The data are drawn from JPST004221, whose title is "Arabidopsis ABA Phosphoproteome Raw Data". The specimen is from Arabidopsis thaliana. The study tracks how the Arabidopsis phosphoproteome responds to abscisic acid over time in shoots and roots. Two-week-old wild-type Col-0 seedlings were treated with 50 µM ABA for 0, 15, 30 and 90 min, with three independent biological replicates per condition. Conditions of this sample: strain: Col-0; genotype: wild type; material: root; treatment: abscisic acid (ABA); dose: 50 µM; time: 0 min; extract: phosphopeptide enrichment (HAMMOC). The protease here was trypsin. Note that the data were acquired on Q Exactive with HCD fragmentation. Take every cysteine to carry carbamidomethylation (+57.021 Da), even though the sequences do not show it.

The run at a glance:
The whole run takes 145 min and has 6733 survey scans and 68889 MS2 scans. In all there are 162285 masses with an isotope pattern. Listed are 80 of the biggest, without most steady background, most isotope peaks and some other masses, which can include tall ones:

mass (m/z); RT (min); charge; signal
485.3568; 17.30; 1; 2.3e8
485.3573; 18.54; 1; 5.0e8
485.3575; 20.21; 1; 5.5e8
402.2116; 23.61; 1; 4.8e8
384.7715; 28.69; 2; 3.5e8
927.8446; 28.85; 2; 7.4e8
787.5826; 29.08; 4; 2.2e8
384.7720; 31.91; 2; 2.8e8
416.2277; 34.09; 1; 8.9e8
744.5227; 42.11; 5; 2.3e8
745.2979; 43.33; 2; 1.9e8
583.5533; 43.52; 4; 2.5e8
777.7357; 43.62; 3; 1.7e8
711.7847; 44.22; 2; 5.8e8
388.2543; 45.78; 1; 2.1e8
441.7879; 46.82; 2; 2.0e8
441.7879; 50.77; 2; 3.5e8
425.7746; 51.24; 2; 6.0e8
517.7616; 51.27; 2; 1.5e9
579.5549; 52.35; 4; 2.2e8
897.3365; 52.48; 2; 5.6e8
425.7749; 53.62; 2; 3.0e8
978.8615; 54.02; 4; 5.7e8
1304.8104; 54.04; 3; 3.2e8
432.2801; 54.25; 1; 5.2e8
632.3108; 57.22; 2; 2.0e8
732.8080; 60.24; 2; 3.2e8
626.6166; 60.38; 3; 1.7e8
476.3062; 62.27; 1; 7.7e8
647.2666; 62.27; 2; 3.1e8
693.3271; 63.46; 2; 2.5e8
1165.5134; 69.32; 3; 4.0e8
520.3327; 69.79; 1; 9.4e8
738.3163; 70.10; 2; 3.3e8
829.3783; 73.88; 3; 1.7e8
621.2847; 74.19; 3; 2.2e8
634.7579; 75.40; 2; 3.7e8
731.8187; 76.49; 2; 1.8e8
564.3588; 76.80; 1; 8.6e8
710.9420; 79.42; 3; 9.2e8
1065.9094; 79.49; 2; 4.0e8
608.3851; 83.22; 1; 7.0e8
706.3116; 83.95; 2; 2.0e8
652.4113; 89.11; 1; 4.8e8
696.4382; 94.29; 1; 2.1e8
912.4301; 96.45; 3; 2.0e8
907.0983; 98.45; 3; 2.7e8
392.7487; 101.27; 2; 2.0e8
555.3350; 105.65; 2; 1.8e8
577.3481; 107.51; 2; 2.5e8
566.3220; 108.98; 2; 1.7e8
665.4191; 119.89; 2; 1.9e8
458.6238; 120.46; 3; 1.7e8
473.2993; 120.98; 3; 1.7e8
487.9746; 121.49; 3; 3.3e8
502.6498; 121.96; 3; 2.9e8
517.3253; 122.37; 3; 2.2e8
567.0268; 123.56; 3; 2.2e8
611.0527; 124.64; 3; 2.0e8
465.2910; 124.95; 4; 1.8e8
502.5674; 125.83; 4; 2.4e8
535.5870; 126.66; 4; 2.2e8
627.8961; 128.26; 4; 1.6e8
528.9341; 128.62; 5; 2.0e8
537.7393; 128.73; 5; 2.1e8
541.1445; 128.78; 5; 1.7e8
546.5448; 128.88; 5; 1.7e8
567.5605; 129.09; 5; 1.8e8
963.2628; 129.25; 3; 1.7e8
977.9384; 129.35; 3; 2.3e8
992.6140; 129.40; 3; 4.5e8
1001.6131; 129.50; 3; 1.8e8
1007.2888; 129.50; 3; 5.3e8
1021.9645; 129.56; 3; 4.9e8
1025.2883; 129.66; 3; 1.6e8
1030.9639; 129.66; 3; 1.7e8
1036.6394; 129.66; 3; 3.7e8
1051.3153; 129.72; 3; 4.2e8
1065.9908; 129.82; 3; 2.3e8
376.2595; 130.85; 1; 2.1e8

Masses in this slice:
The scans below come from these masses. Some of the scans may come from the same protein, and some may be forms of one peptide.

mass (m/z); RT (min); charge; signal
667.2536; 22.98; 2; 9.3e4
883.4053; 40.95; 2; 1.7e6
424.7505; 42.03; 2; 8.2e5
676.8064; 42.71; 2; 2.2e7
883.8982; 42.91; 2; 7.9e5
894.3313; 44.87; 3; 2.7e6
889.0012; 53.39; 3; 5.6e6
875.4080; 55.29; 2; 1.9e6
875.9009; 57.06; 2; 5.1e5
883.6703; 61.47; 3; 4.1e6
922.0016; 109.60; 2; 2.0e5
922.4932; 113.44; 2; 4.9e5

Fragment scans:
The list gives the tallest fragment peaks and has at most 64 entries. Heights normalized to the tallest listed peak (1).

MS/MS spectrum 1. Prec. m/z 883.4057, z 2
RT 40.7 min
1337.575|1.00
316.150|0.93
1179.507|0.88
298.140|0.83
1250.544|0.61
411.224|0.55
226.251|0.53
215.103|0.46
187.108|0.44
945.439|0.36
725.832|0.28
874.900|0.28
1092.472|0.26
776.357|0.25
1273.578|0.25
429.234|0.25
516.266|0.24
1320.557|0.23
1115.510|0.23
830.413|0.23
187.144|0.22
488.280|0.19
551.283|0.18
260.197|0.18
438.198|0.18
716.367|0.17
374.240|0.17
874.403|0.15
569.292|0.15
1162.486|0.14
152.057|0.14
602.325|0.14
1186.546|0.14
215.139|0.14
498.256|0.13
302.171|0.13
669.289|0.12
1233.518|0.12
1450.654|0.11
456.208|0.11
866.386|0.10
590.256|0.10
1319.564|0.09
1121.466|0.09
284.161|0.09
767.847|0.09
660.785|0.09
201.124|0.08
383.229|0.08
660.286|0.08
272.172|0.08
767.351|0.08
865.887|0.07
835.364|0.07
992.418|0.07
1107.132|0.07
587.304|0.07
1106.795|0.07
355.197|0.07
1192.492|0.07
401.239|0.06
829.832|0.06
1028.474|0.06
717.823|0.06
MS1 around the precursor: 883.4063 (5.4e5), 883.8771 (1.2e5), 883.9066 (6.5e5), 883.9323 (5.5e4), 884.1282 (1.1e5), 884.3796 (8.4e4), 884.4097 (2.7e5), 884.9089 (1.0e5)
Proposed sequence: DVTLSASM[Oxidation]DNNNNNIK
Est. probability: 99%
Protein: Omega-hydroxypalmitate O-feruloyl transferase (HHT1, Q94CD1)
Fragment ions:
1337.575|1.00 y12
316.150|0.93 b3
1179.507|0.88 y10
298.140|0.83 b3-H2O
1250.544|0.61 y11
411.224|0.55 b4-H2O
226.251|0.53 ?
215.103|0.46 b2
187.108|0.44 a2
945.439|0.36 y8
725.832|0.28 y13^2+
874.900|0.28 p-H2O^2+ 13C
1092.472|0.26 y9
776.357|0.25 y14^2+
1273.578|0.25 y12-CH4SO
429.234|0.25 b4
516.266|0.24 b5
1320.557|0.23 y12-NH3
1115.510|0.23 y10-CH4SO
830.413|0.23 y7
187.144|0.22 internal TL-CO
488.280|0.19 y4
551.283|0.18 ?
260.197|0.18 y2
438.198|0.18 ?
716.367|0.17 y6
374.240|0.17 y3
874.403|0.15 p-H2O^2+
569.292|0.15 b6-H2O
1162.486|0.14 y10-NH3
152.057|0.14 ?
602.325|0.14 y5
1186.546|0.14 y11-CH4SO
215.139|0.14 internal TL
498.256|0.13 b5-H2O
302.171|0.13 internal TLS
669.289|0.12 y12^2+
1233.518|0.12 y11-NH3
1450.654|0.11 y13
456.208|0.11 ?
866.386|0.10 ?
590.256|0.10 y10^2+
1319.564|0.09 y12-H2O
1121.466|0.09 ?
284.161|0.09 internal TLS-H2O
767.847|0.09 y14-NH3^2+
660.785|0.09 y12-H2O^2+ 13C
201.124|0.08 internal VT
383.229|0.08 ?
660.286|0.08 y12-H2O^2+
272.172|0.08 ?
767.351|0.08 y14-H2O^2+
865.887|0.07 ?
835.364|0.07 ?
992.418|0.07 ?
1107.132|0.07 ?
587.304|0.07 b6
1106.795|0.07 ?
355.197|0.07 ?
1192.492|0.07 ?
401.239|0.06 a4
829.832|0.06 ?
1028.474|0.06 y9-CH4SO
717.823|0.06 ?

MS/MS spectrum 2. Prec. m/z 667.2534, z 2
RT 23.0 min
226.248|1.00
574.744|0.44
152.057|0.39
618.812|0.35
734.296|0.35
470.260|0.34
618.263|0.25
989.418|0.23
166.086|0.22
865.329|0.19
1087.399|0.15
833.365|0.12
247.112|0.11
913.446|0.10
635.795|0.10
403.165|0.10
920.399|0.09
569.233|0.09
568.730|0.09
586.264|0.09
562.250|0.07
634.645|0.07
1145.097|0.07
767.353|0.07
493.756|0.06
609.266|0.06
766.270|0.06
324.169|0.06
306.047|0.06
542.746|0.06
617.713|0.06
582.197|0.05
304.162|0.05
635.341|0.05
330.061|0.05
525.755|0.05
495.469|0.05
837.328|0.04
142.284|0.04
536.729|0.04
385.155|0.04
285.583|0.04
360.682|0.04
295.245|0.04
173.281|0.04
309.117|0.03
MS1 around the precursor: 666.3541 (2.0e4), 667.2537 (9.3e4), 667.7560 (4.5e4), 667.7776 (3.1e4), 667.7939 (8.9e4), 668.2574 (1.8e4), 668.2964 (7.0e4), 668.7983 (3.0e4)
Proposed sequence: VM[Oxidation]S[Phospho]SVGDEEER
Est. probability: 98%
Protein: WEB family protein At2g17940 (At2g17940, O48822)
Fragment ions:
226.248|1.00 ?
574.744|0.44 ?
152.057|0.39 ?
618.812|0.35 ?
734.296|0.35 y6
470.260|0.34 ?
618.263|0.25 p-H3PO4^2+
989.418|0.23 y9-H3PO4
166.086|0.22 ?
865.329|0.19 ?
1087.399|0.15 y9
833.365|0.12 y7
247.112|0.11 b2
913.446|0.10 ?
635.795|0.10 ?
403.165|0.10 b4-H3PO4
920.399|0.09 y8
569.233|0.09 y10-H3PO4^2+ 13C
568.730|0.09 y10-H3PO4^2+
586.264|0.09 ?
562.250|0.07 y4
634.645|0.07 ?
1145.097|0.07 ?
767.353|0.07 ?
493.756|0.06 ?
609.266|0.06 ?
766.270|0.06 ?
324.169|0.06 ?
306.047|0.06 ?
542.746|0.06 ?
617.713|0.06 ?
582.197|0.05 b5-H2O
304.162|0.05 y2
635.341|0.05 ?
330.061|0.05 ?
525.755|0.05 ?
495.469|0.05 ?
837.328|0.04 ?
142.284|0.04 ?
536.729|0.04 ?
385.155|0.04 ?
285.583|0.04 ?
360.682|0.04 ?
295.245|0.04 ?
173.281|0.04 ?
309.117|0.03 ?

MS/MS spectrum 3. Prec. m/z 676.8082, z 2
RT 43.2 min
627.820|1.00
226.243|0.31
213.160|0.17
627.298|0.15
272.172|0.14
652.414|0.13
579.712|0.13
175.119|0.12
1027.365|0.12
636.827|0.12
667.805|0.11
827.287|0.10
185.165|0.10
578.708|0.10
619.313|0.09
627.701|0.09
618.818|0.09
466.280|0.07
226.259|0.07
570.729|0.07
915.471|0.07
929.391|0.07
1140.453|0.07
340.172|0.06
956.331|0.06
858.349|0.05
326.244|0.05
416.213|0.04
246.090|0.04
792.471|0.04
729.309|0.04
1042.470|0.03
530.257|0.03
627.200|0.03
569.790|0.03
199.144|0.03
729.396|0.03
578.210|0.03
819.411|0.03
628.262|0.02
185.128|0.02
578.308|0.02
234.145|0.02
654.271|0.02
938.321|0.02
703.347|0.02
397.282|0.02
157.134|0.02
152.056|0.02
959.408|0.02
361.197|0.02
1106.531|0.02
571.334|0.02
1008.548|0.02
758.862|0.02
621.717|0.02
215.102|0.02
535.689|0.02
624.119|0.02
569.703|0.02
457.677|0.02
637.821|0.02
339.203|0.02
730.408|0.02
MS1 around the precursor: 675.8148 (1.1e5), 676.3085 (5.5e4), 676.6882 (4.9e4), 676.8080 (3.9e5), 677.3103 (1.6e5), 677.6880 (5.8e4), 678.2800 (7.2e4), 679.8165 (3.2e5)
Proposed sequence: VLIAEGNCGS[Phospho]PR
Est. probability: 99%
Protein: Glucose-6-phosphate isomerase 1, chloroplastic (PGI1, Q8H103)
Fragment ions:
627.820|1.00 p-H3PO4^2+
226.243|0.31 ?
213.160|0.17 b2
627.298|0.15 ?
272.172|0.14 y2
652.414|0.13 ?
579.712|0.13 ?
175.119|0.12 y1
1027.365|0.12 y9
636.827|0.12 ?
667.805|0.11 p-H2O^2+
827.287|0.10 y7
185.165|0.10 a2
578.708|0.10 ?
619.313|0.09 ?
627.701|0.09 ?
618.818|0.09 ?
466.280|0.07 ?
226.259|0.07 ?
570.729|0.07 y10^2+
915.471|0.07 ?
929.391|0.07 y9-H3PO4
1140.453|0.07 y10
340.172|0.06 ?
956.331|0.06 y8
858.349|0.05 y8-H3PO4
326.244|0.05 b3
416.213|0.04 ?
246.090|0.04 ?
792.471|0.04 ?
729.309|0.04 y7-H3PO4
1042.470|0.03 y10-H3PO4
530.257|0.03 ?
627.200|0.03 ?
569.790|0.03 ?
199.144|0.03 ?
729.396|0.03 ?
578.210|0.03 ?
819.411|0.03 ?
628.262|0.02 ?
185.128|0.02 internal IA
578.308|0.02 ?
234.145|0.02 ?
654.271|0.02 ?
938.321|0.02 y8-H2O
703.347|0.02 ?
397.282|0.02 b4
157.134|0.02 internal IA-CO
152.056|0.02 ?
959.408|0.02 ?
361.197|0.02 ?
1106.531|0.02 ?
571.334|0.02 ?
1008.548|0.02 ?
758.862|0.02 ?
621.717|0.02 ?
215.102|0.02 ?
535.689|0.02 ?
624.119|0.02 ?
569.703|0.02 ?
457.677|0.02 ?
637.821|0.02 ?
339.203|0.02 ?
730.408|0.02 ?

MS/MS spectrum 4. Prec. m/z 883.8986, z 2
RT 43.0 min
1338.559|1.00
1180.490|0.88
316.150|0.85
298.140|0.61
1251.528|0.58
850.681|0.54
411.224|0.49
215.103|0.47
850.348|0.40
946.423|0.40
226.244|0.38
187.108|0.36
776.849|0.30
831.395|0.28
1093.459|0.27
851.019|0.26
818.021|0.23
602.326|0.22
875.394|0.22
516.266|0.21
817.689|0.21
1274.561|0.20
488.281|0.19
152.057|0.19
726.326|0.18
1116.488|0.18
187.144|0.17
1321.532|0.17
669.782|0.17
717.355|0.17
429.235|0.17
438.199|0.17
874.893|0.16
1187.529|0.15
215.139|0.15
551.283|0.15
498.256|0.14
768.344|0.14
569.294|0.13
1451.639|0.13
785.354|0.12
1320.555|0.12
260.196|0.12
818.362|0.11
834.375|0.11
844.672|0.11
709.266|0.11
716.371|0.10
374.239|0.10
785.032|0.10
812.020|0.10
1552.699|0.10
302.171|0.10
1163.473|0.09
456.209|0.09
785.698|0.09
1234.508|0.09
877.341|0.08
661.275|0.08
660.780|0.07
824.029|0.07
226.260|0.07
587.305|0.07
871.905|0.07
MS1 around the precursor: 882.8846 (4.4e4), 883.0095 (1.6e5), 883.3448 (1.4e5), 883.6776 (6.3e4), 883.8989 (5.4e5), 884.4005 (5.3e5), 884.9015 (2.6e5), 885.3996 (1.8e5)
Compared with scan 1, this peptide measures about 0.99 Da heavier. Recurring here: scan 1's b3, b4, b5, b6, y2, y3, y4 and y5. Moved by the same mass: that scan's y6 to 717.355, y7 to 831.395, y8 to 946.423, y9 to 1093.459, y10 to 1180.490.
Proposed sequence: DVTLSASM[Oxidation]DNN[Deamidated]NNNIK
Est. probability: 60%
Other candidates: DVTLSASM[Oxidation]DN[Deamidated]NNNNIK (40%)
Same sequence; the site is what is uncertain.
Protein: Omega-hydroxypalmitate O-feruloyl transferase (HHT1, Q94CD1)
Fragment ions (top candidate):
1338.559|1.00 y12
1180.490|0.88 y10
316.150|0.85 b3
298.140|0.61 b3-H2O
1251.528|0.58 y11
850.681|0.54 ?
411.224|0.49 b4-H2O
215.103|0.47 b2
850.348|0.40 ?
946.423|0.40 y8
226.244|0.38 ?
187.108|0.36 a2
776.849|0.30 y14^2+
831.395|0.28 y7
1093.459|0.27 y9
851.019|0.26 ?
818.021|0.23 ?
602.326|0.22 y5
875.394|0.22 p-H2O^2+ 13C
516.266|0.21 b5
817.689|0.21 ?
1274.561|0.20 y12-CH4SO
488.281|0.19 y4
152.057|0.19 ?
726.326|0.18 y13^2+
1116.488|0.18 y10-CH4SO
187.144|0.17 internal TL-CO
1321.532|0.17 y12-NH3
669.782|0.17 y12^2+
717.355|0.17 y6
429.235|0.17 b4
438.199|0.17 ?
874.893|0.16 p-H2O^2+
1187.529|0.15 y11-CH4SO
215.139|0.15 internal TL
551.283|0.15 ?
498.256|0.14 b5-H2O
768.344|0.14 ?
569.294|0.13 b6-H2O
1451.639|0.13 y13
785.354|0.12 ?
1320.555|0.12 y12-H2O
260.196|0.12 y2
818.362|0.11 ?
834.375|0.11 ?
844.672|0.11 ?
709.266|0.11 ?
716.371|0.10 ?
374.239|0.10 y3
785.032|0.10 ?
812.020|0.10 ?
1552.699|0.10 y14
302.171|0.10 internal TLS
1163.473|0.09 y10-NH3
456.209|0.09 ?
785.698|0.09 ?
1234.508|0.09 y11-NH3
877.341|0.08 ?
661.275|0.08 y12-NH3^2+
660.780|0.07 y12-H2O^2+
824.029|0.07 ?
226.260|0.07 ?
587.305|0.07 b6
871.905|0.07 ?

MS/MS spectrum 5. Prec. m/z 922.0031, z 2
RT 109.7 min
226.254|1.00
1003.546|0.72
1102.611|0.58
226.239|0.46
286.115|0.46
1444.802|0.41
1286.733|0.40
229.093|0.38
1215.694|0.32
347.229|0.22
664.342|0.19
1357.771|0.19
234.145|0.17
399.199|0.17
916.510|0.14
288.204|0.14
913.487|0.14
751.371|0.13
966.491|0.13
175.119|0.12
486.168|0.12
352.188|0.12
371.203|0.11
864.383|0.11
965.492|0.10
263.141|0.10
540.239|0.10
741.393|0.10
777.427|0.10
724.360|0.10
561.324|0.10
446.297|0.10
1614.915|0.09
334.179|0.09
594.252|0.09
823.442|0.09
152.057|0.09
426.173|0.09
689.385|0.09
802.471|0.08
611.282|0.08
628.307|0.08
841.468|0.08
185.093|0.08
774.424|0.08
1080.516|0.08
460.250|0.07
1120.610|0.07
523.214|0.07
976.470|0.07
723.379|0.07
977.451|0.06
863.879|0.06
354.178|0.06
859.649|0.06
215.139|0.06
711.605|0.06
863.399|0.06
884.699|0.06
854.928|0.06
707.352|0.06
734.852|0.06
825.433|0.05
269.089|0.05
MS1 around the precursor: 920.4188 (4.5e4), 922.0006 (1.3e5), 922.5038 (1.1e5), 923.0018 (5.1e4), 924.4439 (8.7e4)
Proposed sequence: NNGLSAALVSNLQDVLSK
Est. probability: 99%
Protein: Survival protein SurE-like phosphatase/nucleotidase domain-containing protein (At1g72880, A0A178WAH4)
Fragment ions:
226.254|1.00 ?
1003.546|0.72 y9
1102.611|0.58 y10
226.239|0.46 ?
286.115|0.46 b3
1444.802|0.41 y14
1286.733|0.40 y12
229.093|0.38 b2
1215.694|0.32 y11
347.229|0.22 y3
664.342|0.19 ?
1357.771|0.19 y13
234.145|0.17 y2
399.199|0.17 b4
916.510|0.14 y8
288.204|0.14 ?
913.487|0.14 p-NH3^2+
751.371|0.13 ?
966.491|0.13 ?
175.119|0.12 ?
486.168|0.12 ?
352.188|0.12 ?
371.203|0.11 a4
864.383|0.11 ?
965.492|0.10 ?
263.141|0.10 ?
540.239|0.10 b6-NH3
741.393|0.10 b8
777.427|0.10 ?
724.360|0.10 b8-NH3
561.324|0.10 y5
446.297|0.10 y4
1614.915|0.09 y16
334.179|0.09 ?
594.252|0.09 ?
823.442|0.09 ?
152.057|0.09 ?
426.173|0.09 ?
689.385|0.09 y6
802.471|0.08 y7
611.282|0.08 b7-NH3
628.307|0.08 b7
841.468|0.08 ?
185.093|0.08 ?
774.424|0.08 ?
1080.516|0.08 ?
460.250|0.07 ?
1120.610|0.07 ?
523.214|0.07 ?
976.470|0.07 ?
723.379|0.07 b8-H2O
977.451|0.06 ?
863.879|0.06 ?
354.178|0.06 ?
859.649|0.06 ?
215.139|0.06 ?
711.605|0.06 ?
863.399|0.06 ?
884.699|0.06 ?
854.928|0.06 ?
707.352|0.06 ?
734.852|0.06 ?
825.433|0.05 ?
269.089|0.05 b3-NH3

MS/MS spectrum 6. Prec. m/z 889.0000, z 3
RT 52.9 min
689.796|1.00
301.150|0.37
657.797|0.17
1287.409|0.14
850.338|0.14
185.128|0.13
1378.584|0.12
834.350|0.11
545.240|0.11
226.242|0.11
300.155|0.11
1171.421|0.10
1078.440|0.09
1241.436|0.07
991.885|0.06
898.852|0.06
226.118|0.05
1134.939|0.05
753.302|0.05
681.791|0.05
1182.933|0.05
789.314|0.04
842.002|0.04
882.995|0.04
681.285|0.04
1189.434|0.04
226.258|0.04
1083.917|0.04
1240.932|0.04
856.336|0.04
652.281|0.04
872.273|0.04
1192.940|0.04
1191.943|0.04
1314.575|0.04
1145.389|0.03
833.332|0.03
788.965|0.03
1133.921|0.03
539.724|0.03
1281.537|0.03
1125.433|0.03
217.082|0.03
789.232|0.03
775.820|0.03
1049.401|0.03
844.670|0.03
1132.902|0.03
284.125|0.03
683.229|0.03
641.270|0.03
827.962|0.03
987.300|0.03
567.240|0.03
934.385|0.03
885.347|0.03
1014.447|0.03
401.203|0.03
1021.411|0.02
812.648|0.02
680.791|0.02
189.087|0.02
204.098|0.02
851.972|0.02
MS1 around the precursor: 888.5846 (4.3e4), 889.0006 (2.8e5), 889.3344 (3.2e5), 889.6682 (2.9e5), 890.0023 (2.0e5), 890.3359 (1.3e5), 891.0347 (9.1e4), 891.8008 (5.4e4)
Proposed sequence: LADTS[Phospho]DGEMDGDPPYSHDHPM[Oxidation]PQG
Est. probability: 99%
Protein: Protein EMSY-LIKE 1 (EML1, Q9C7C4)
Fragment ions:
689.796|1.00 y12^2+
301.150|0.37 y3
657.797|0.17 y12-CH4SO^2+
1287.409|0.14 b12
850.338|0.14 ?
185.128|0.13 b2
1378.584|0.12 y12
834.350|0.11 ?
545.240|0.11 y5
226.242|0.11 ?
300.155|0.11 b3
1171.421|0.10 ?
1078.440|0.09 ?
1241.436|0.07 y22^2+ 13C
991.885|0.06 y18^2+
898.852|0.06 y16^2+
226.118|0.05 internal PQ
1134.939|0.05 ?
753.302|0.05 ?
681.791|0.05 y12-NH3^2+ 13C
1182.933|0.05 b21^2+
789.314|0.04 ?
842.002|0.04 ?
882.995|0.04 p-H2O^3+
681.285|0.04 y12-NH3^2+
1189.434|0.04 b12-H3PO4
226.258|0.04 ?
1083.917|0.04 y20-H3PO4^2+
1240.932|0.04 y22^2+
856.336|0.04 p-H3PO4^3+
652.281|0.04 ?
872.273|0.04 ?
1192.940|0.04 ?
1191.943|0.04 y22-H3PO4^2+
1314.575|0.04 ?
1145.389|0.03 ?
833.332|0.03 y15^2+
788.965|0.03 ?
1133.921|0.03 ?
539.724|0.03 ?
1281.537|0.03 y11
1125.433|0.03 ?
217.082|0.03 internal DT
789.232|0.03 ?
775.820|0.03 y14^2+
1049.401|0.03 y19^2+
844.670|0.03 ?
1132.902|0.03 y20^2+
284.125|0.03 y3-NH3
683.229|0.03 b6
641.270|0.03 y11^2+
827.962|0.03 ?
987.300|0.03 ?
567.240|0.03 ?
934.385|0.03 y8
885.347|0.03 ?
1014.447|0.03 ?
401.203|0.03 b4
1021.411|0.02 y9
812.648|0.02 ?
680.791|0.02 y12-H2O^2+
189.087|0.02 internal DT-CO
204.098|0.02 y2
851.972|0.02 ?

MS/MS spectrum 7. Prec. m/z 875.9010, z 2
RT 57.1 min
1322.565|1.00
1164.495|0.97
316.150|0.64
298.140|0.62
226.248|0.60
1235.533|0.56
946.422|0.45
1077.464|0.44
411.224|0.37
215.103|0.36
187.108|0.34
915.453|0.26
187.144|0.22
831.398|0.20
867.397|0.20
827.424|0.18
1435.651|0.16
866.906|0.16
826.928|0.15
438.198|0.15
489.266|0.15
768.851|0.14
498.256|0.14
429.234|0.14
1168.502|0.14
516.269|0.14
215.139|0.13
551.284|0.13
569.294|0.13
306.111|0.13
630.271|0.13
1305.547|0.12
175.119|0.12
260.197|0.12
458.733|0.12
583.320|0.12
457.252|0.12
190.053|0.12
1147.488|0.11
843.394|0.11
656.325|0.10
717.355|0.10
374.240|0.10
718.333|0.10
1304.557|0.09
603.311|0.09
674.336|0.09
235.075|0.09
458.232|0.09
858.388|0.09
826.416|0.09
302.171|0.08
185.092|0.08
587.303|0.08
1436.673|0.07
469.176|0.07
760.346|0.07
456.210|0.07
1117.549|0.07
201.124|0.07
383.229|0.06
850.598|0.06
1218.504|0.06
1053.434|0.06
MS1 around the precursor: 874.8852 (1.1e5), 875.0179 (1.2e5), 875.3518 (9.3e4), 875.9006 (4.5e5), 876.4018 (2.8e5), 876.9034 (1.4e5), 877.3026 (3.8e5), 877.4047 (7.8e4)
Relative to scan 1, the neutral mass is about 15.01 Da lighter. Shared peaks include that scan's b2, b3, b4, b5, b6, y2 and y3. Shifted by that mass: that scan's y9 to 1077.464, y10 to 1164.495, y11 to 1235.533, y12 to 1322.565, y13 to 1435.651.
Proposed sequence: DVTLSASMDNNNN[Deamidated]NIK
Est. probability: 90%
Other candidates: DVTLSASMDNNNNN[Deamidated]IK (5%)
Same sequence; the site is what is uncertain.
Protein: Omega-hydroxypalmitate O-feruloyl transferase (HHT1, Q94CD1)
Fragment ions (top candidate):
1322.565|1.00 y12
1164.495|0.97 y10
316.150|0.64 b3
298.140|0.62 b3-H2O
226.248|0.60 ?
1235.533|0.56 y11
946.422|0.45 y8
1077.464|0.44 y9
411.224|0.37 b4-H2O
215.103|0.36 b2
187.108|0.34 a2
915.453|0.26 ?
187.144|0.22 internal TL-CO
831.398|0.20 y7
867.397|0.20 ?
827.424|0.18 ?
1435.651|0.16 y13
866.906|0.16 ?
826.928|0.15 ?
438.198|0.15 ?
489.266|0.15 y4
768.851|0.14 y14^2+
498.256|0.14 b5-H2O
429.234|0.14 b4
1168.502|0.14 ?
516.269|0.14 b5
215.139|0.13 internal TL
551.284|0.13 ?
569.294|0.13 b6-H2O
306.111|0.13 ?
630.271|0.13 ?
1305.547|0.12 y12-NH3
175.119|0.12 ?
260.197|0.12 y2
458.733|0.12 ?
583.320|0.12 ?
457.252|0.12 ?
190.053|0.12 ?
1147.488|0.11 ?
843.394|0.11 ?
656.325|0.10 b7-H2O
717.355|0.10 y6
374.240|0.10 y3
718.333|0.10 y13^2+
1304.557|0.09 y12-H2O
603.311|0.09 y5
674.336|0.09 b7
235.075|0.09 ?
458.232|0.09 ?
858.388|0.09 ?
826.416|0.09 ?
302.171|0.08 internal TLS
185.092|0.08 ?
587.303|0.08 b6
1436.673|0.07 ?
469.176|0.07 ?
760.346|0.07 y14-NH3^2+
456.210|0.07 ?
1117.549|0.07 ?
201.124|0.07 internal VT
383.229|0.06 ?
850.598|0.06 ?
1218.504|0.06 y11-NH3
1053.434|0.06 ?

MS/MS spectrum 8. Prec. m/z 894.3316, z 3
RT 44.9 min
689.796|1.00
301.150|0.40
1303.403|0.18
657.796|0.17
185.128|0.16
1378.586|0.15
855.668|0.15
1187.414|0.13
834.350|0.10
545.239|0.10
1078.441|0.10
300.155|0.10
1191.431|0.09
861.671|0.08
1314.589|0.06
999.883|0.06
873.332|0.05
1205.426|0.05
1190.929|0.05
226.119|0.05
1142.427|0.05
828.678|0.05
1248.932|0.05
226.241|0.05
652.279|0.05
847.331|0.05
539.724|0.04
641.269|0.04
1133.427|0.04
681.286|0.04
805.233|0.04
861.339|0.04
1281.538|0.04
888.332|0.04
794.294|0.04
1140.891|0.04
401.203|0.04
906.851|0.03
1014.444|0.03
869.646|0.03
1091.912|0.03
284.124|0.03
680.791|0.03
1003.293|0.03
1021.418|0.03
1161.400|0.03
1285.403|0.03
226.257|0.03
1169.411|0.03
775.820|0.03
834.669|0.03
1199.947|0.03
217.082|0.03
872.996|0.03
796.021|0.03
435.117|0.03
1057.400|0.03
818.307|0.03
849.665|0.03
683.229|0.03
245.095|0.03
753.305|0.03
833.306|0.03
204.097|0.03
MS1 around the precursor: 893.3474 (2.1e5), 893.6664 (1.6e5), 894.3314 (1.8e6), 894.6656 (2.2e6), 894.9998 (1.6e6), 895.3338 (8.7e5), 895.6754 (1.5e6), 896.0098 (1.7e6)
Compared with scan 6, the neutral mass is about 15.99 Da heavier. The peaks in common include that scan's y3, y5, y9, y11, y11^2+, y12, y12^2+ and y14^2+. Moved by the same mass, divided by the ion's charge: scan 6's b12 to 1303.403, b21^2+ to 1190.929, y16^2+ to 906.851, y18^2+ to 999.883, y19^2+ to 1057.400.
Proposed sequence: LADTS[Phospho]DGEM[Oxidation]DGDPPYSHDHPM[Oxidation]PQG
Est. probability: 98%
Protein: Protein EMSY-LIKE 1 (EML1, Q9C7C4)
Fragment ions:
689.796|1.00 y12^2+
301.150|0.40 y3
1303.403|0.18 b12
657.796|0.17 y12-CH4SO^2+
185.128|0.16 b2
1378.586|0.15 y12
855.668|0.15 ?
1187.414|0.13 ?
834.350|0.10 ?
545.239|0.10 y5
1078.441|0.10 ?
300.155|0.10 b3
1191.431|0.09 b21^2+ 13C
861.671|0.08 p-H3PO4^3+
1314.589|0.06 y12-CH4SO
999.883|0.06 y18^2+
873.332|0.05 p-CH4SO^3+ 13C
1205.426|0.05 b12-H3PO4
1190.929|0.05 b21^2+
226.119|0.05 internal PQ
1142.427|0.05 y21-H3PO4^2+
828.678|0.05 ?
1248.932|0.05 y22^2+
226.241|0.05 ?
652.279|0.05 ?
847.331|0.05 ?
539.724|0.04 ?
641.269|0.04 y11^2+
1133.427|0.04 ?
681.286|0.04 y12-NH3^2+
805.233|0.04 ?
861.339|0.04 ?
1281.538|0.04 y11
888.332|0.04 p-H2O^3+
794.294|0.04 ?
1140.891|0.04 y20^2+
401.203|0.04 b4
906.851|0.03 y16^2+
1014.444|0.03 ?
869.646|0.03 ?
1091.912|0.03 y20-H3PO4^2+
284.124|0.03 y3-NH3
680.791|0.03 y12-H2O^2+
1003.293|0.03 ?
1021.418|0.03 y9
1161.400|0.03 ?
1285.403|0.03 b12-H2O
226.257|0.03 ?
1169.411|0.03 ?
775.820|0.03 y14^2+
834.669|0.03 ?
1199.947|0.03 y22-H3PO4^2+
217.082|0.03 internal DT
872.996|0.03 p-CH4SO^3+
796.021|0.03 ?
435.117|0.03 internal M[Oxidation]DGD
1057.400|0.03 y19^2+
818.307|0.03 ?
849.665|0.03 ?
683.229|0.03 b6
245.095|0.03 internal PM[Oxidation]
753.305|0.03 ?
833.306|0.03 ?
204.097|0.03 y2

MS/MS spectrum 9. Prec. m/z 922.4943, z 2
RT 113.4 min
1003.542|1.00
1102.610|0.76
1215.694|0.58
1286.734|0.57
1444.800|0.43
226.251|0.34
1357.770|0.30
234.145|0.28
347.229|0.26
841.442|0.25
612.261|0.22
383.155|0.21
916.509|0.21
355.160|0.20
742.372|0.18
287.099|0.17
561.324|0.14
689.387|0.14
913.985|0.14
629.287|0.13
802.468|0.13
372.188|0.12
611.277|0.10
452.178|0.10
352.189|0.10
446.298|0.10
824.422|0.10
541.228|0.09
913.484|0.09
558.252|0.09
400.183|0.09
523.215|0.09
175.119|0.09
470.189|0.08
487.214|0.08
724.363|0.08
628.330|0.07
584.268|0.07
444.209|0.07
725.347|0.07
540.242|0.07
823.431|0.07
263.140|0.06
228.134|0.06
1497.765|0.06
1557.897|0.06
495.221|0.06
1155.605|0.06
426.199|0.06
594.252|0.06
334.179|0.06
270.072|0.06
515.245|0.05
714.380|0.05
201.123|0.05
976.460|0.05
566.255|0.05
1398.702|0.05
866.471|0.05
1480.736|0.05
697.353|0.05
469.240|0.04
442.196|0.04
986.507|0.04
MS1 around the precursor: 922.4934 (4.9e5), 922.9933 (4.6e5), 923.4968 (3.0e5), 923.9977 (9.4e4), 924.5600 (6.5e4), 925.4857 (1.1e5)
Compared with scan 5, this peptide measures about 0.98 Da heavier. The peaks in common include that scan's y7, y8, y9, y10, y11, y12, y13 and y14. Shifted by that mass: scan 5's b3 to 287.099, b4 to 400.183, b7 to 629.287, b8 to 742.372.
Proposed sequence: NN[Deamidated]GLSAALVSNLQDVLSK
Est. probability: 99%
Protein: Survival protein SurE-like phosphatase/nucleotidase domain-containing protein (At1g72880, A0A178WAH4)
Fragment ions:
1003.542|1.00 y9
1102.610|0.76 y10
1215.694|0.58 y11
1286.734|0.57 y12
1444.800|0.43 y14
226.251|0.34 ?
1357.770|0.30 y13
234.145|0.28 y2
347.229|0.26 y3
841.442|0.25 b9
612.261|0.22 b7-NH3
383.155|0.21 b4-NH3
916.509|0.21 y8
355.160|0.20 ?
742.372|0.18 b8
287.099|0.17 b3
561.324|0.14 y5
689.387|0.14 y6
913.985|0.14 p-NH3^2+
629.287|0.13 b7
802.468|0.13 y7
372.188|0.12 a4
611.277|0.10 b7-H2O
452.178|0.10 ?
352.189|0.10 ?
446.298|0.10 y4
824.422|0.10 b9-NH3
541.228|0.09 b6-NH3
913.484|0.09 p-H2O^2+
558.252|0.09 b6
400.183|0.09 b4
523.215|0.09 ?
175.119|0.09 ?
470.189|0.08 b5-NH3
487.214|0.08 b5
724.363|0.08 b8-H2O
628.330|0.07 ?
584.268|0.07 ?
444.209|0.07 ?
725.347|0.07 b8-NH3
540.242|0.07 b6-H2O
823.431|0.07 b9-H2O
263.140|0.06 ?
228.134|0.06 internal NL
1497.765|0.06 b15
1557.897|0.06 y15
495.221|0.06 ?
1155.605|0.06 b12
426.199|0.06 ?
594.252|0.06 ?
334.179|0.06 ?
270.072|0.06 b3-NH3
515.245|0.05 ?
714.380|0.05 a8
201.123|0.05 internal LS
976.460|0.05 ?
566.255|0.05 ?
1398.702|0.05 ?
866.471|0.05 ?
1480.736|0.05 b15-NH3
697.353|0.05 ?
469.240|0.04 ?
442.196|0.04 ?
986.507|0.04 y9-NH3

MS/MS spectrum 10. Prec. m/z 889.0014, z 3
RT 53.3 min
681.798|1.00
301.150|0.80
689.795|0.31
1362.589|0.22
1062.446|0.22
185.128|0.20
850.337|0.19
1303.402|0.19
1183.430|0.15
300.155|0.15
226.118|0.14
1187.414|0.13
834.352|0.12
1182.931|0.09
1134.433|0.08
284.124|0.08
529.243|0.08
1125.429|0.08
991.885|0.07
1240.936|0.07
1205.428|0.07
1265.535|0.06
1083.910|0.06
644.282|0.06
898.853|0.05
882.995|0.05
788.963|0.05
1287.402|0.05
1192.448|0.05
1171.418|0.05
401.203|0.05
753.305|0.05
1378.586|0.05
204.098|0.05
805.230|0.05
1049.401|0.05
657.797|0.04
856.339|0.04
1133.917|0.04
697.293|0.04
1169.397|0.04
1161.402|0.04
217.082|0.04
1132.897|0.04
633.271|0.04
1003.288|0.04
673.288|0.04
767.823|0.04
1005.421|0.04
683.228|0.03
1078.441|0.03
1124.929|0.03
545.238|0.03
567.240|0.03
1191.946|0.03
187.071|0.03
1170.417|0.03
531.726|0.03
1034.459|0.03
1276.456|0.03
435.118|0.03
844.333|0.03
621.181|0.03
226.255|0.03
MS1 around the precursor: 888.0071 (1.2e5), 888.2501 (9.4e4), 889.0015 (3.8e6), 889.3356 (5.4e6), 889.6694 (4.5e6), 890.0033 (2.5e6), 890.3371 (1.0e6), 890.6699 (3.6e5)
The same precursor as scan 6 and at about the same time. A modification may sit on another residue here, which would move the fragments between the two sites. Shared peaks include that scan's b21^2+, y2, y3, y16^2+, y18^2+, y19^2+, y20^2+ and y22^2+.
Proposed sequence: LADTS[Phospho]DGEM[Oxidation]DGDPPYSHDHPMPQG
Est. probability: 99%
Protein: Protein EMSY-LIKE 1 (EML1, Q9C7C4)
Fragment ions:
681.798|1.00 y12^2+
301.150|0.80 y3
689.795|0.31 ?
1362.589|0.22 y12
1062.446|0.22 ?
185.128|0.20 b2
850.337|0.19 ?
1303.402|0.19 b12
1183.430|0.15 y21^2+
300.155|0.15 b3
226.118|0.14 internal PQ
1187.414|0.13 ?
834.352|0.12 ?
1182.931|0.09 b21^2+
1134.433|0.08 y21-H3PO4^2+
284.124|0.08 y3-NH3
529.243|0.08 y5
1125.429|0.08 ?
991.885|0.07 y18^2+
1240.936|0.07 y22^2+
1205.428|0.07 b12-H3PO4
1265.535|0.06 y11
1083.910|0.06 y20-H3PO4^2+
644.282|0.06 ?
898.853|0.05 y16^2+
882.995|0.05 p-H2O^3+
788.963|0.05 ?
1287.402|0.05 ?
1192.448|0.05 y22-H3PO4^2+ 13C
1171.418|0.05 ?
401.203|0.05 b4
753.305|0.05 ?
1378.586|0.05 ?
204.098|0.05 y2
805.230|0.05 ?
1049.401|0.05 y19^2+
657.797|0.04 ?
856.339|0.04 p-H3PO4^3+
1133.917|0.04 ?
697.293|0.04 internal PPYSHD
1169.397|0.04 ?
1161.402|0.04 ?
217.082|0.04 internal DT
1132.897|0.04 y20^2+
633.271|0.04 y11^2+
1003.288|0.04 ?
673.288|0.04 y12-NH3^2+
767.823|0.04 y14^2+
1005.421|0.04 y9
683.228|0.03 b6
1078.441|0.03 ?
1124.929|0.03 ?
545.238|0.03 ?
567.240|0.03 ?
1191.946|0.03 y22-H3PO4^2+
187.071|0.03 y2-NH3
1170.417|0.03 ?
531.726|0.03 ?
1034.459|0.03 ?
1276.456|0.03 y23^2+
435.118|0.03 internal M[Oxidation]DGD
844.333|0.03 ?
621.181|0.03 ?
226.255|0.03 ?

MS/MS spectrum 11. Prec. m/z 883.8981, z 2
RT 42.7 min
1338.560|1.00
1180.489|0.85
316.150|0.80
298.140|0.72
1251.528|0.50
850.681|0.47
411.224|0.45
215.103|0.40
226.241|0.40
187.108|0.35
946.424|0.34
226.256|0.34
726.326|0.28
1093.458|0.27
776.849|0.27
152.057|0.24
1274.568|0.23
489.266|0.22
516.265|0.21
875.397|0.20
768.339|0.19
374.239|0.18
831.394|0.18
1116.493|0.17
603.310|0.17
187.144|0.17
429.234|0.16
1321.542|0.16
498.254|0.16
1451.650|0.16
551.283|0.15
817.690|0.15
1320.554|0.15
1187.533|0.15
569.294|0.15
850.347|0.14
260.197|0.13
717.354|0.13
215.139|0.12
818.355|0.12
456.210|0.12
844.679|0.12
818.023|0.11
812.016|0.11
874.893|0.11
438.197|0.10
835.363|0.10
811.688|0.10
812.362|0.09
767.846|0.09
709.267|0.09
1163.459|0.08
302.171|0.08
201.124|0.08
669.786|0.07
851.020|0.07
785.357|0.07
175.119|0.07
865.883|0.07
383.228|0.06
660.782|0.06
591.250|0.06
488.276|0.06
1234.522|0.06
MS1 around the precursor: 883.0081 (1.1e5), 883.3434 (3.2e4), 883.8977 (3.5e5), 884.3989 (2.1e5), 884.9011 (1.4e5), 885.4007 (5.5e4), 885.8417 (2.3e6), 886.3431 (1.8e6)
Against scan 1, this peptide measures about 0.98 Da heavier. The peaks in common include that scan's b2, b3, b4, b5, y2 and y3. Shifted by that mass: that scan's y4 to 489.266, y5 to 603.310, y6 to 717.354, y7 to 831.394, y8 to 946.424.
Proposed sequence: DVTLSASM[Oxidation]DNNNN[Deamidated]NIK
Est. probability: 85%
Other candidates: DVTLSASM[Oxidation]DNNN[Deamidated]NNIK (10%); DVTLSASM[Oxidation]DNNNNN[Deamidated]IK (5%)
Same sequence; the site is what is uncertain.
Protein: Omega-hydroxypalmitate O-feruloyl transferase (HHT1, Q94CD1)
Fragment ions (top candidate):
1338.560|1.00 y12
1180.489|0.85 y10
316.150|0.80 b3
298.140|0.72 b3-H2O
1251.528|0.50 y11
850.681|0.47 ?
411.224|0.45 b4-H2O
215.103|0.40 b2
226.241|0.40 ?
187.108|0.35 a2
946.424|0.34 y8
226.256|0.34 ?
726.326|0.28 y13^2+
1093.458|0.27 y9
776.849|0.27 y14^2+
152.057|0.24 ?
1274.568|0.23 y12-CH4SO
489.266|0.22 y4
516.265|0.21 b5
875.397|0.20 p-H2O^2+ 13C
768.339|0.19 y14-NH3^2+
374.239|0.18 y3
831.394|0.18 y7
1116.493|0.17 y10-CH4SO
603.310|0.17 y5
187.144|0.17 internal TL-CO
429.234|0.16 b4
1321.542|0.16 y12-NH3
498.254|0.16 b5-H2O
1451.650|0.16 y13
551.283|0.15 ?
817.690|0.15 ?
1320.554|0.15 y12-H2O
1187.533|0.15 y11-CH4SO
569.294|0.15 b6-H2O
850.347|0.14 ?
260.197|0.13 y2
717.354|0.13 y6
215.139|0.12 internal TL
818.355|0.12 ?
456.210|0.12 ?
844.679|0.12 ?
818.023|0.11 ?
812.016|0.11 ?
874.893|0.11 p-H2O^2+
438.197|0.10 ?
835.363|0.10 ?
811.688|0.10 ?
812.362|0.09 ?
767.846|0.09 y14-H2O^2+
709.267|0.09 ?
1163.459|0.08 y10-NH3
302.171|0.08 internal TLS
201.124|0.08 internal VT
669.786|0.07 y12^2+
851.020|0.07 ?
785.357|0.07 ?
175.119|0.07 ?
865.883|0.07 ?
383.228|0.06 ?
660.782|0.06 y12-H2O^2+
591.250|0.06 ?
488.276|0.06 a5
1234.522|0.06 ?

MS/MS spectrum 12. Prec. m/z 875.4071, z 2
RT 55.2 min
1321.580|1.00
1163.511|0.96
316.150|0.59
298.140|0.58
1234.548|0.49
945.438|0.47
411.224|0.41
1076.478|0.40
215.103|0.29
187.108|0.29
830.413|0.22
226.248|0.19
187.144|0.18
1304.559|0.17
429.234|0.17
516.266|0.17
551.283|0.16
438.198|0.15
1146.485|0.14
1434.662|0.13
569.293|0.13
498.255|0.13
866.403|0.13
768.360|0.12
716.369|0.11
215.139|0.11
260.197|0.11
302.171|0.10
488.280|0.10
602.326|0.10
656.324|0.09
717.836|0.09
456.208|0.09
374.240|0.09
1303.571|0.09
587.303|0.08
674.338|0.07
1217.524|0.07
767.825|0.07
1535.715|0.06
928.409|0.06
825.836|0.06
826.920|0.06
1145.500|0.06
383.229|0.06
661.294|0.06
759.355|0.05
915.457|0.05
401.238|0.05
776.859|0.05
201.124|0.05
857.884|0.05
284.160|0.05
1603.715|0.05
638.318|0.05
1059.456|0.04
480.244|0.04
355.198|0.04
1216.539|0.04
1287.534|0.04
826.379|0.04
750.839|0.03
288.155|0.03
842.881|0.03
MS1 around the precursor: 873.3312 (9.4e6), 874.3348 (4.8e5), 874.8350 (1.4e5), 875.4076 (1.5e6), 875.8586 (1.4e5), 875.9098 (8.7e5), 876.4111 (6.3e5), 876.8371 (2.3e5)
Relative to scan 7, the neutral mass is about 0.99 Da lighter. The peaks in common include scan 7's b2, b3, b4, b5, b6, b7, y2 and y3. Shifted by that mass: that scan's y4 to 488.280, y5 to 602.326, y6 to 716.369, y7 to 830.413, y8 to 945.438.
Proposed sequence: DVTLSASMDNNNNNIK
Est. probability: 99%
Protein: Omega-hydroxypalmitate O-feruloyl transferase (HHT1, Q94CD1)
Fragment ions:
1321.580|1.00 y12
1163.511|0.96 y10
316.150|0.59 b3
298.140|0.58 b3-H2O
1234.548|0.49 y11
945.438|0.47 y8
411.224|0.41 b4-H2O
1076.478|0.40 y9
215.103|0.29 b2
187.108|0.29 a2
830.413|0.22 y7
226.248|0.19 ?
187.144|0.18 internal TL-CO
1304.559|0.17 y12-NH3
429.234|0.17 b4
516.266|0.17 b5
551.283|0.16 ?
438.198|0.15 ?
1146.485|0.14 y10-NH3
1434.662|0.13 y13
569.293|0.13 b6-H2O
498.255|0.13 b5-H2O
866.403|0.13 p-H2O^2+
768.360|0.12 y14^2+
716.369|0.11 y6
215.139|0.11 internal TL
260.197|0.11 y2
302.171|0.10 internal TLS
488.280|0.10 y4
602.326|0.10 y5
656.324|0.09 b7-H2O
717.836|0.09 y13^2+
456.208|0.09 ?
374.240|0.09 y3
1303.571|0.09 y12-H2O
587.303|0.08 b6
674.338|0.07 b7
1217.524|0.07 y11-NH3
767.825|0.07 ?
1535.715|0.06 y14
928.409|0.06 y8-NH3
825.836|0.06 ?
826.920|0.06 ?
1145.500|0.06 y10-H2O
383.229|0.06 ?
661.294|0.06 y12^2+
759.355|0.05 y14-H2O^2+
915.457|0.05 ?
401.238|0.05 a4
776.859|0.05 ?
201.124|0.05 internal VT
857.884|0.05 ?
284.160|0.05 internal TLS-H2O
1603.715|0.05 b15
638.318|0.05 ?
1059.456|0.04 y9-NH3
480.244|0.04 ?
355.198|0.04 ?
1216.539|0.04 y11-H2O
1287.534|0.04 ?
826.379|0.04 ?
750.839|0.03 ?
288.155|0.03 a3
842.881|0.03 ?

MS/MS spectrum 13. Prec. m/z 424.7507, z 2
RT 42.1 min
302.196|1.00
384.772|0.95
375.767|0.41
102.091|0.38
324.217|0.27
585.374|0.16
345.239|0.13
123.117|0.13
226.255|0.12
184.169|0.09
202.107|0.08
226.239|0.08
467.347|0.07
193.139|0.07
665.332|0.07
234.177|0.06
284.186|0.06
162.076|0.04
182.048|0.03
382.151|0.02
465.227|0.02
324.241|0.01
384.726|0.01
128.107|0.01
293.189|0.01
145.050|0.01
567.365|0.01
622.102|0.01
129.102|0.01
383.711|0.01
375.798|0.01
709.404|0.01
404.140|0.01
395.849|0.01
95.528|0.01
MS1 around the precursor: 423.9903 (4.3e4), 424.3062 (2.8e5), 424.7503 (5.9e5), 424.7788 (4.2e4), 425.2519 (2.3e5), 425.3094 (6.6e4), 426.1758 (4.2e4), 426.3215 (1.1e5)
Proposed sequence: unknown

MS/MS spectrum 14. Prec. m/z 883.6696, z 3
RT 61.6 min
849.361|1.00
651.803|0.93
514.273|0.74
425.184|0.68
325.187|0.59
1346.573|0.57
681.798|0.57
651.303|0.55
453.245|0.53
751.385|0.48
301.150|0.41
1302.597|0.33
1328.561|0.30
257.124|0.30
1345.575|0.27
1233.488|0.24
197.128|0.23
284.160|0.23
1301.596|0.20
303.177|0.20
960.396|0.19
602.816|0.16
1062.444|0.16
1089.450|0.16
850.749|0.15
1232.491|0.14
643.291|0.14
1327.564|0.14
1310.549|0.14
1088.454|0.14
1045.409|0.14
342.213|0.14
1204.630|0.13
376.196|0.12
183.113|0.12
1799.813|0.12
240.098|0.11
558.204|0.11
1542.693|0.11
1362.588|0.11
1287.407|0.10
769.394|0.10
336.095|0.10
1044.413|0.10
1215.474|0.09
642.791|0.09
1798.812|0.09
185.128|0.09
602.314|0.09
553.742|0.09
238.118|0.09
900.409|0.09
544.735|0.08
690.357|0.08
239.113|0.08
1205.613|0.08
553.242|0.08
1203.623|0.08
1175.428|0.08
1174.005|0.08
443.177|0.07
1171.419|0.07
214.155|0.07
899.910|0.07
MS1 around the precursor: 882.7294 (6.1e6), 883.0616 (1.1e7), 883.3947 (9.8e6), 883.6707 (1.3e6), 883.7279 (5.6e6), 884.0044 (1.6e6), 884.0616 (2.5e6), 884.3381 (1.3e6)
Proposed sequence: LADTS[Phospho]DGEMDGDPPYSHDHPMPQG
Est. probability: 35%
Other candidates: LADT[Phospho]SDGEMDGDPPYSHDHPMPQG (20%)
Same sequence; the site is what is uncertain.
Protein: Protein EMSY-LIKE 1 (EML1, Q9C7C4), if the peptide is right
Fragment ions (top candidate):
849.361|1.00 ?
651.803|0.93 ?
514.273|0.74 ?
425.184|0.68 ?
325.187|0.59 ?
1346.573|0.57 ?
681.798|0.57 y12^2+
651.303|0.55 ?
453.245|0.53 ?
751.385|0.48 ?
301.150|0.41 y3
1302.597|0.33 ?
1328.561|0.30 ?
257.124|0.30 ?
1345.575|0.27 ?
1233.488|0.24 ?
197.128|0.23 ?
284.160|0.23 ?
1301.596|0.20 ?
303.177|0.20 ?
960.396|0.19 ?
602.816|0.16 ?
1062.444|0.16 ?
1089.450|0.16 ?
850.749|0.15 ?
1232.491|0.14 ?
643.291|0.14 ?
1327.564|0.14 ?
1310.549|0.14 ?
1088.454|0.14 ?
1045.409|0.14 ?
342.213|0.14 ?
1204.630|0.13 ?
376.196|0.12 ?
183.113|0.12 ?
1799.813|0.12 ?
240.098|0.11 ?
558.204|0.11 ?
1542.693|0.11 ?
1362.588|0.11 y12
1287.407|0.10 b12
769.394|0.10 ?
336.095|0.10 ?
1044.413|0.10 ?
1215.474|0.09 ?
642.791|0.09 ?
1798.812|0.09 ?
185.128|0.09 b2
602.314|0.09 ?
553.742|0.09 ?
238.118|0.09 ?
900.409|0.09 ?
544.735|0.08 ?
690.357|0.08 ?
239.113|0.08 ?
1205.613|0.08 ?
553.242|0.08 ?
1203.623|0.08 ?
1175.428|0.08 y21^2+
1174.005|0.08 ?
443.177|0.07 ?
1171.419|0.07 ?
214.155|0.07 ?
899.910|0.07 ?

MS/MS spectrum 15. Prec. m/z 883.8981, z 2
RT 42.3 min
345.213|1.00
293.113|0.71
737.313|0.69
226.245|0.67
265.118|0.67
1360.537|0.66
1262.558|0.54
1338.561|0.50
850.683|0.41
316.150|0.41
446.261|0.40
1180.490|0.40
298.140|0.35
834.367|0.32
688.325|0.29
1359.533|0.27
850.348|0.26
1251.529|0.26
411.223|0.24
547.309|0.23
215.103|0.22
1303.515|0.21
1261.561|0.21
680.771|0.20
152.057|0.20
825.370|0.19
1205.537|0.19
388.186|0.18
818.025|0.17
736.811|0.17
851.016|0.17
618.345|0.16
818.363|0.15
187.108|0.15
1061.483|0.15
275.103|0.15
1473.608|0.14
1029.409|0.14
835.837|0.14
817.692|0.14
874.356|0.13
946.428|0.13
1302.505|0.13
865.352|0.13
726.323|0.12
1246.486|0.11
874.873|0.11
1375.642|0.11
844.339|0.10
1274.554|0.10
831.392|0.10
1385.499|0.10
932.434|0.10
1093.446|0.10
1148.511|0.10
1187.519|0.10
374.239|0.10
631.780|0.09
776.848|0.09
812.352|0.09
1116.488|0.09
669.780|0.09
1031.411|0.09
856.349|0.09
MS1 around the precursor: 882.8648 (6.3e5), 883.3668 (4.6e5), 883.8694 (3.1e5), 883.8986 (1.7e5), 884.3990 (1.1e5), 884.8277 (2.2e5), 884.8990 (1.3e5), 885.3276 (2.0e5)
Proposed sequence: DVTLSASM[Oxidation]DNNNN[Deamidated]NIK
Est. probability: 30%
Other candidates: DVTLSASM[Oxidation]DNN[Deamidated]NNNIK (25%); DVTLSASM[Oxidation]DN[Deamidated]NNNNIK (20%); DVTLSASM[Oxidation]DNNN[Deamidated]NNIK (20%)
Same sequence; the site is what is uncertain.
Protein: Omega-hydroxypalmitate O-feruloyl transferase (HHT1, Q94CD1)
Fragment ions (top candidate):
345.213|1.00 ?
293.113|0.71 ?
737.313|0.69 ?
226.245|0.67 ?
265.118|0.67 ?
1360.537|0.66 ?
1262.558|0.54 ?
1338.561|0.50 y12
850.683|0.41 ?
316.150|0.41 b3
446.261|0.40 ?
1180.490|0.40 y10
298.140|0.35 b3-H2O
834.367|0.32 ?
688.325|0.29 ?
1359.533|0.27 ?
850.348|0.26 ?
1251.529|0.26 y11
411.223|0.24 b4-H2O
547.309|0.23 ?
215.103|0.22 b2
1303.515|0.21 ?
1261.561|0.21 ?
680.771|0.20 ?
152.057|0.20 ?
825.370|0.19 ?
1205.537|0.19 ?
388.186|0.18 ?
818.025|0.17 ?
736.811|0.17 ?
851.016|0.17 ?
618.345|0.16 ?
818.363|0.15 ?
187.108|0.15 a2
1061.483|0.15 ?
275.103|0.15 ?
1473.608|0.14 ?
1029.409|0.14 ?
835.837|0.14 ?
817.692|0.14 ?
874.356|0.13 ?
946.428|0.13 y8
1302.505|0.13 ?
865.352|0.13 ?
726.323|0.12 y13^2+
1246.486|0.11 ?
874.873|0.11 ?
1375.642|0.11 ?
844.339|0.10 ?
1274.554|0.10 y12-CH4SO
831.392|0.10 y7
1385.499|0.10 ?
932.434|0.10 ?
1093.446|0.10 y9
1148.511|0.10 ?
1187.519|0.10 ?
374.239|0.10 y3
631.780|0.09 ?
776.848|0.09 y14^2+
812.352|0.09 ?
1116.488|0.09 y10-CH4SO
669.780|0.09 y12^2+
1031.411|0.09 ?
856.349|0.09 ?

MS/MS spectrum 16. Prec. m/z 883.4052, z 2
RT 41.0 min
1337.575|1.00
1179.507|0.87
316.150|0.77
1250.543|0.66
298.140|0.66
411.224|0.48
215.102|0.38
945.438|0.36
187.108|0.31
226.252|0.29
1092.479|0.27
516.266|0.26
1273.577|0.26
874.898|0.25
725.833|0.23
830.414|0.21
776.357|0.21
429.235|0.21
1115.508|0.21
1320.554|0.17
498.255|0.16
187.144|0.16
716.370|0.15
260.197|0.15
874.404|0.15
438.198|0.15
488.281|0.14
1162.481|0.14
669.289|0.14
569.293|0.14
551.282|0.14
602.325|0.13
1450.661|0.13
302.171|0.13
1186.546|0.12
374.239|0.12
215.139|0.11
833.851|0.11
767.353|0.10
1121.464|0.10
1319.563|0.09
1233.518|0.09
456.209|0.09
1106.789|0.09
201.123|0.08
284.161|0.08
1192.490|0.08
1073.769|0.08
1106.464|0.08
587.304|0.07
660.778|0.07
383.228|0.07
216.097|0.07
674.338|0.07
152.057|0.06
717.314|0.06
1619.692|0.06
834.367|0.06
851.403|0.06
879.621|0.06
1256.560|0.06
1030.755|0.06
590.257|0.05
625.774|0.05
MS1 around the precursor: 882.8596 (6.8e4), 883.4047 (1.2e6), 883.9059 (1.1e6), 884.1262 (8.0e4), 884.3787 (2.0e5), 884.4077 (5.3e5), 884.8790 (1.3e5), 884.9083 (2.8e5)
The same precursor as scan 1 and at about the same time. Recurring here: scan 1's y10, y10^2+, y11, y12, y12^2+, y13, y13^2+ and y14^2+.
Proposed sequence: DVTLSASM[Oxidation]DNNNNNIK
Est. probability: 99%
Protein: Omega-hydroxypalmitate O-feruloyl transferase (HHT1, Q94CD1)
Fragment ions:
1337.575|1.00 y12
1179.507|0.87 y10
316.150|0.77 b3
1250.543|0.66 y11
298.140|0.66 b3-H2O
411.224|0.48 b4-H2O
215.102|0.38 b2
945.438|0.36 y8
187.108|0.31 a2
226.252|0.29 ?
1092.479|0.27 y9
516.266|0.26 b5
1273.577|0.26 y12-CH4SO
874.898|0.25 p-NH3^2+
725.833|0.23 y13^2+
830.414|0.21 y7
776.357|0.21 y14^2+
429.235|0.21 b4
1115.508|0.21 y10-CH4SO
1320.554|0.17 y12-NH3
498.255|0.16 b5-H2O
187.144|0.16 internal TL-CO
716.370|0.15 y6
260.197|0.15 y2
874.404|0.15 p-H2O^2+
438.198|0.15 ?
488.281|0.14 y4
1162.481|0.14 y10-NH3
669.289|0.14 y12^2+
569.293|0.14 b6-H2O
551.282|0.14 ?
602.325|0.13 y5
1450.661|0.13 y13
302.171|0.13 internal TLS
1186.546|0.12 y11-CH4SO
374.239|0.12 y3
215.139|0.11 internal TL
833.851|0.11 ?
767.353|0.10 y14-H2O^2+
1121.464|0.10 ?
1319.563|0.09 y12-H2O
1233.518|0.09 y11-NH3
456.209|0.09 ?
1106.789|0.09 ?
201.123|0.08 internal VT
284.161|0.08 internal TLS-H2O
1192.490|0.08 ?
1073.769|0.08 ?
1106.464|0.08 ?
587.304|0.07 b6
660.778|0.07 y12-NH3^2+
383.228|0.07 ?
216.097|0.07 ?
674.338|0.07 b7
152.057|0.06 ?
717.314|0.06 y13-NH3^2+
1619.692|0.06 b15
834.367|0.06 ?
851.403|0.06 p-CH4SO^2+
879.621|0.06 ?
1256.560|0.06 ?
1030.755|0.06 ?
590.257|0.05 y10^2+
625.774|0.05 y11^2+

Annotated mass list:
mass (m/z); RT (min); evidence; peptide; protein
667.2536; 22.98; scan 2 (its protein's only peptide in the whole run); VM[Oxidation]S[Phospho]SVGDEEER; At2g17940 (rests on one peptide)
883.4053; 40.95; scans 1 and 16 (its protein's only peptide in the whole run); DVTLSASM[Oxidation]DNNNNNIK; HHT1 (rests on one peptide)
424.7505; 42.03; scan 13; unassigned; -
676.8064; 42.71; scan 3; VLIAEGNCGS[Phospho]PR; PGI1
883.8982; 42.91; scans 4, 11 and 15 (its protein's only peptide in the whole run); DVTLSASM[Oxidation]DNNNN[Deamidated]NIK (site uncertain); HHT1 (rests on one peptide)
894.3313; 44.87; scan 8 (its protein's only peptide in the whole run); LADTS[Phospho]DGEM[Oxidation]DGDPPYSHDHPM[Oxidation]PQG; EML1 (rests on one peptide)
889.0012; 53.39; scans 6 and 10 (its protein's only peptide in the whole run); LADTS[Phospho]DGEM[Oxidation]DGDPPYSHDHPMPQG; EML1 (rests on one peptide)
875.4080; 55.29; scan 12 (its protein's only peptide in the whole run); DVTLSASMDNNNNNIK; HHT1 (rests on one peptide)
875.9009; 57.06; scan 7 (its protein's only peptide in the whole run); DVTLSASMDNNNN[Deamidated]NIK (site uncertain); HHT1 (rests on one peptide)
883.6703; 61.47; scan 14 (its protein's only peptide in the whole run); LADTS[Phospho]DGEMDGDPPYSHDHPMPQG (only a guess); EML1, if the peptide is right (rests on one peptide)
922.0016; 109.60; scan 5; NNGLSAALVSNLQDVLSK; Survival protein SurE-like phosphatase/nucleotidase domain-containing protein (A0A178WAH4)
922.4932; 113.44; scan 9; NN[Deamidated]GLSAALVSNLQDVLSK; Survival protein SurE-like phosphatase/nucleotidase domain-containing protein (A0A178WAH4)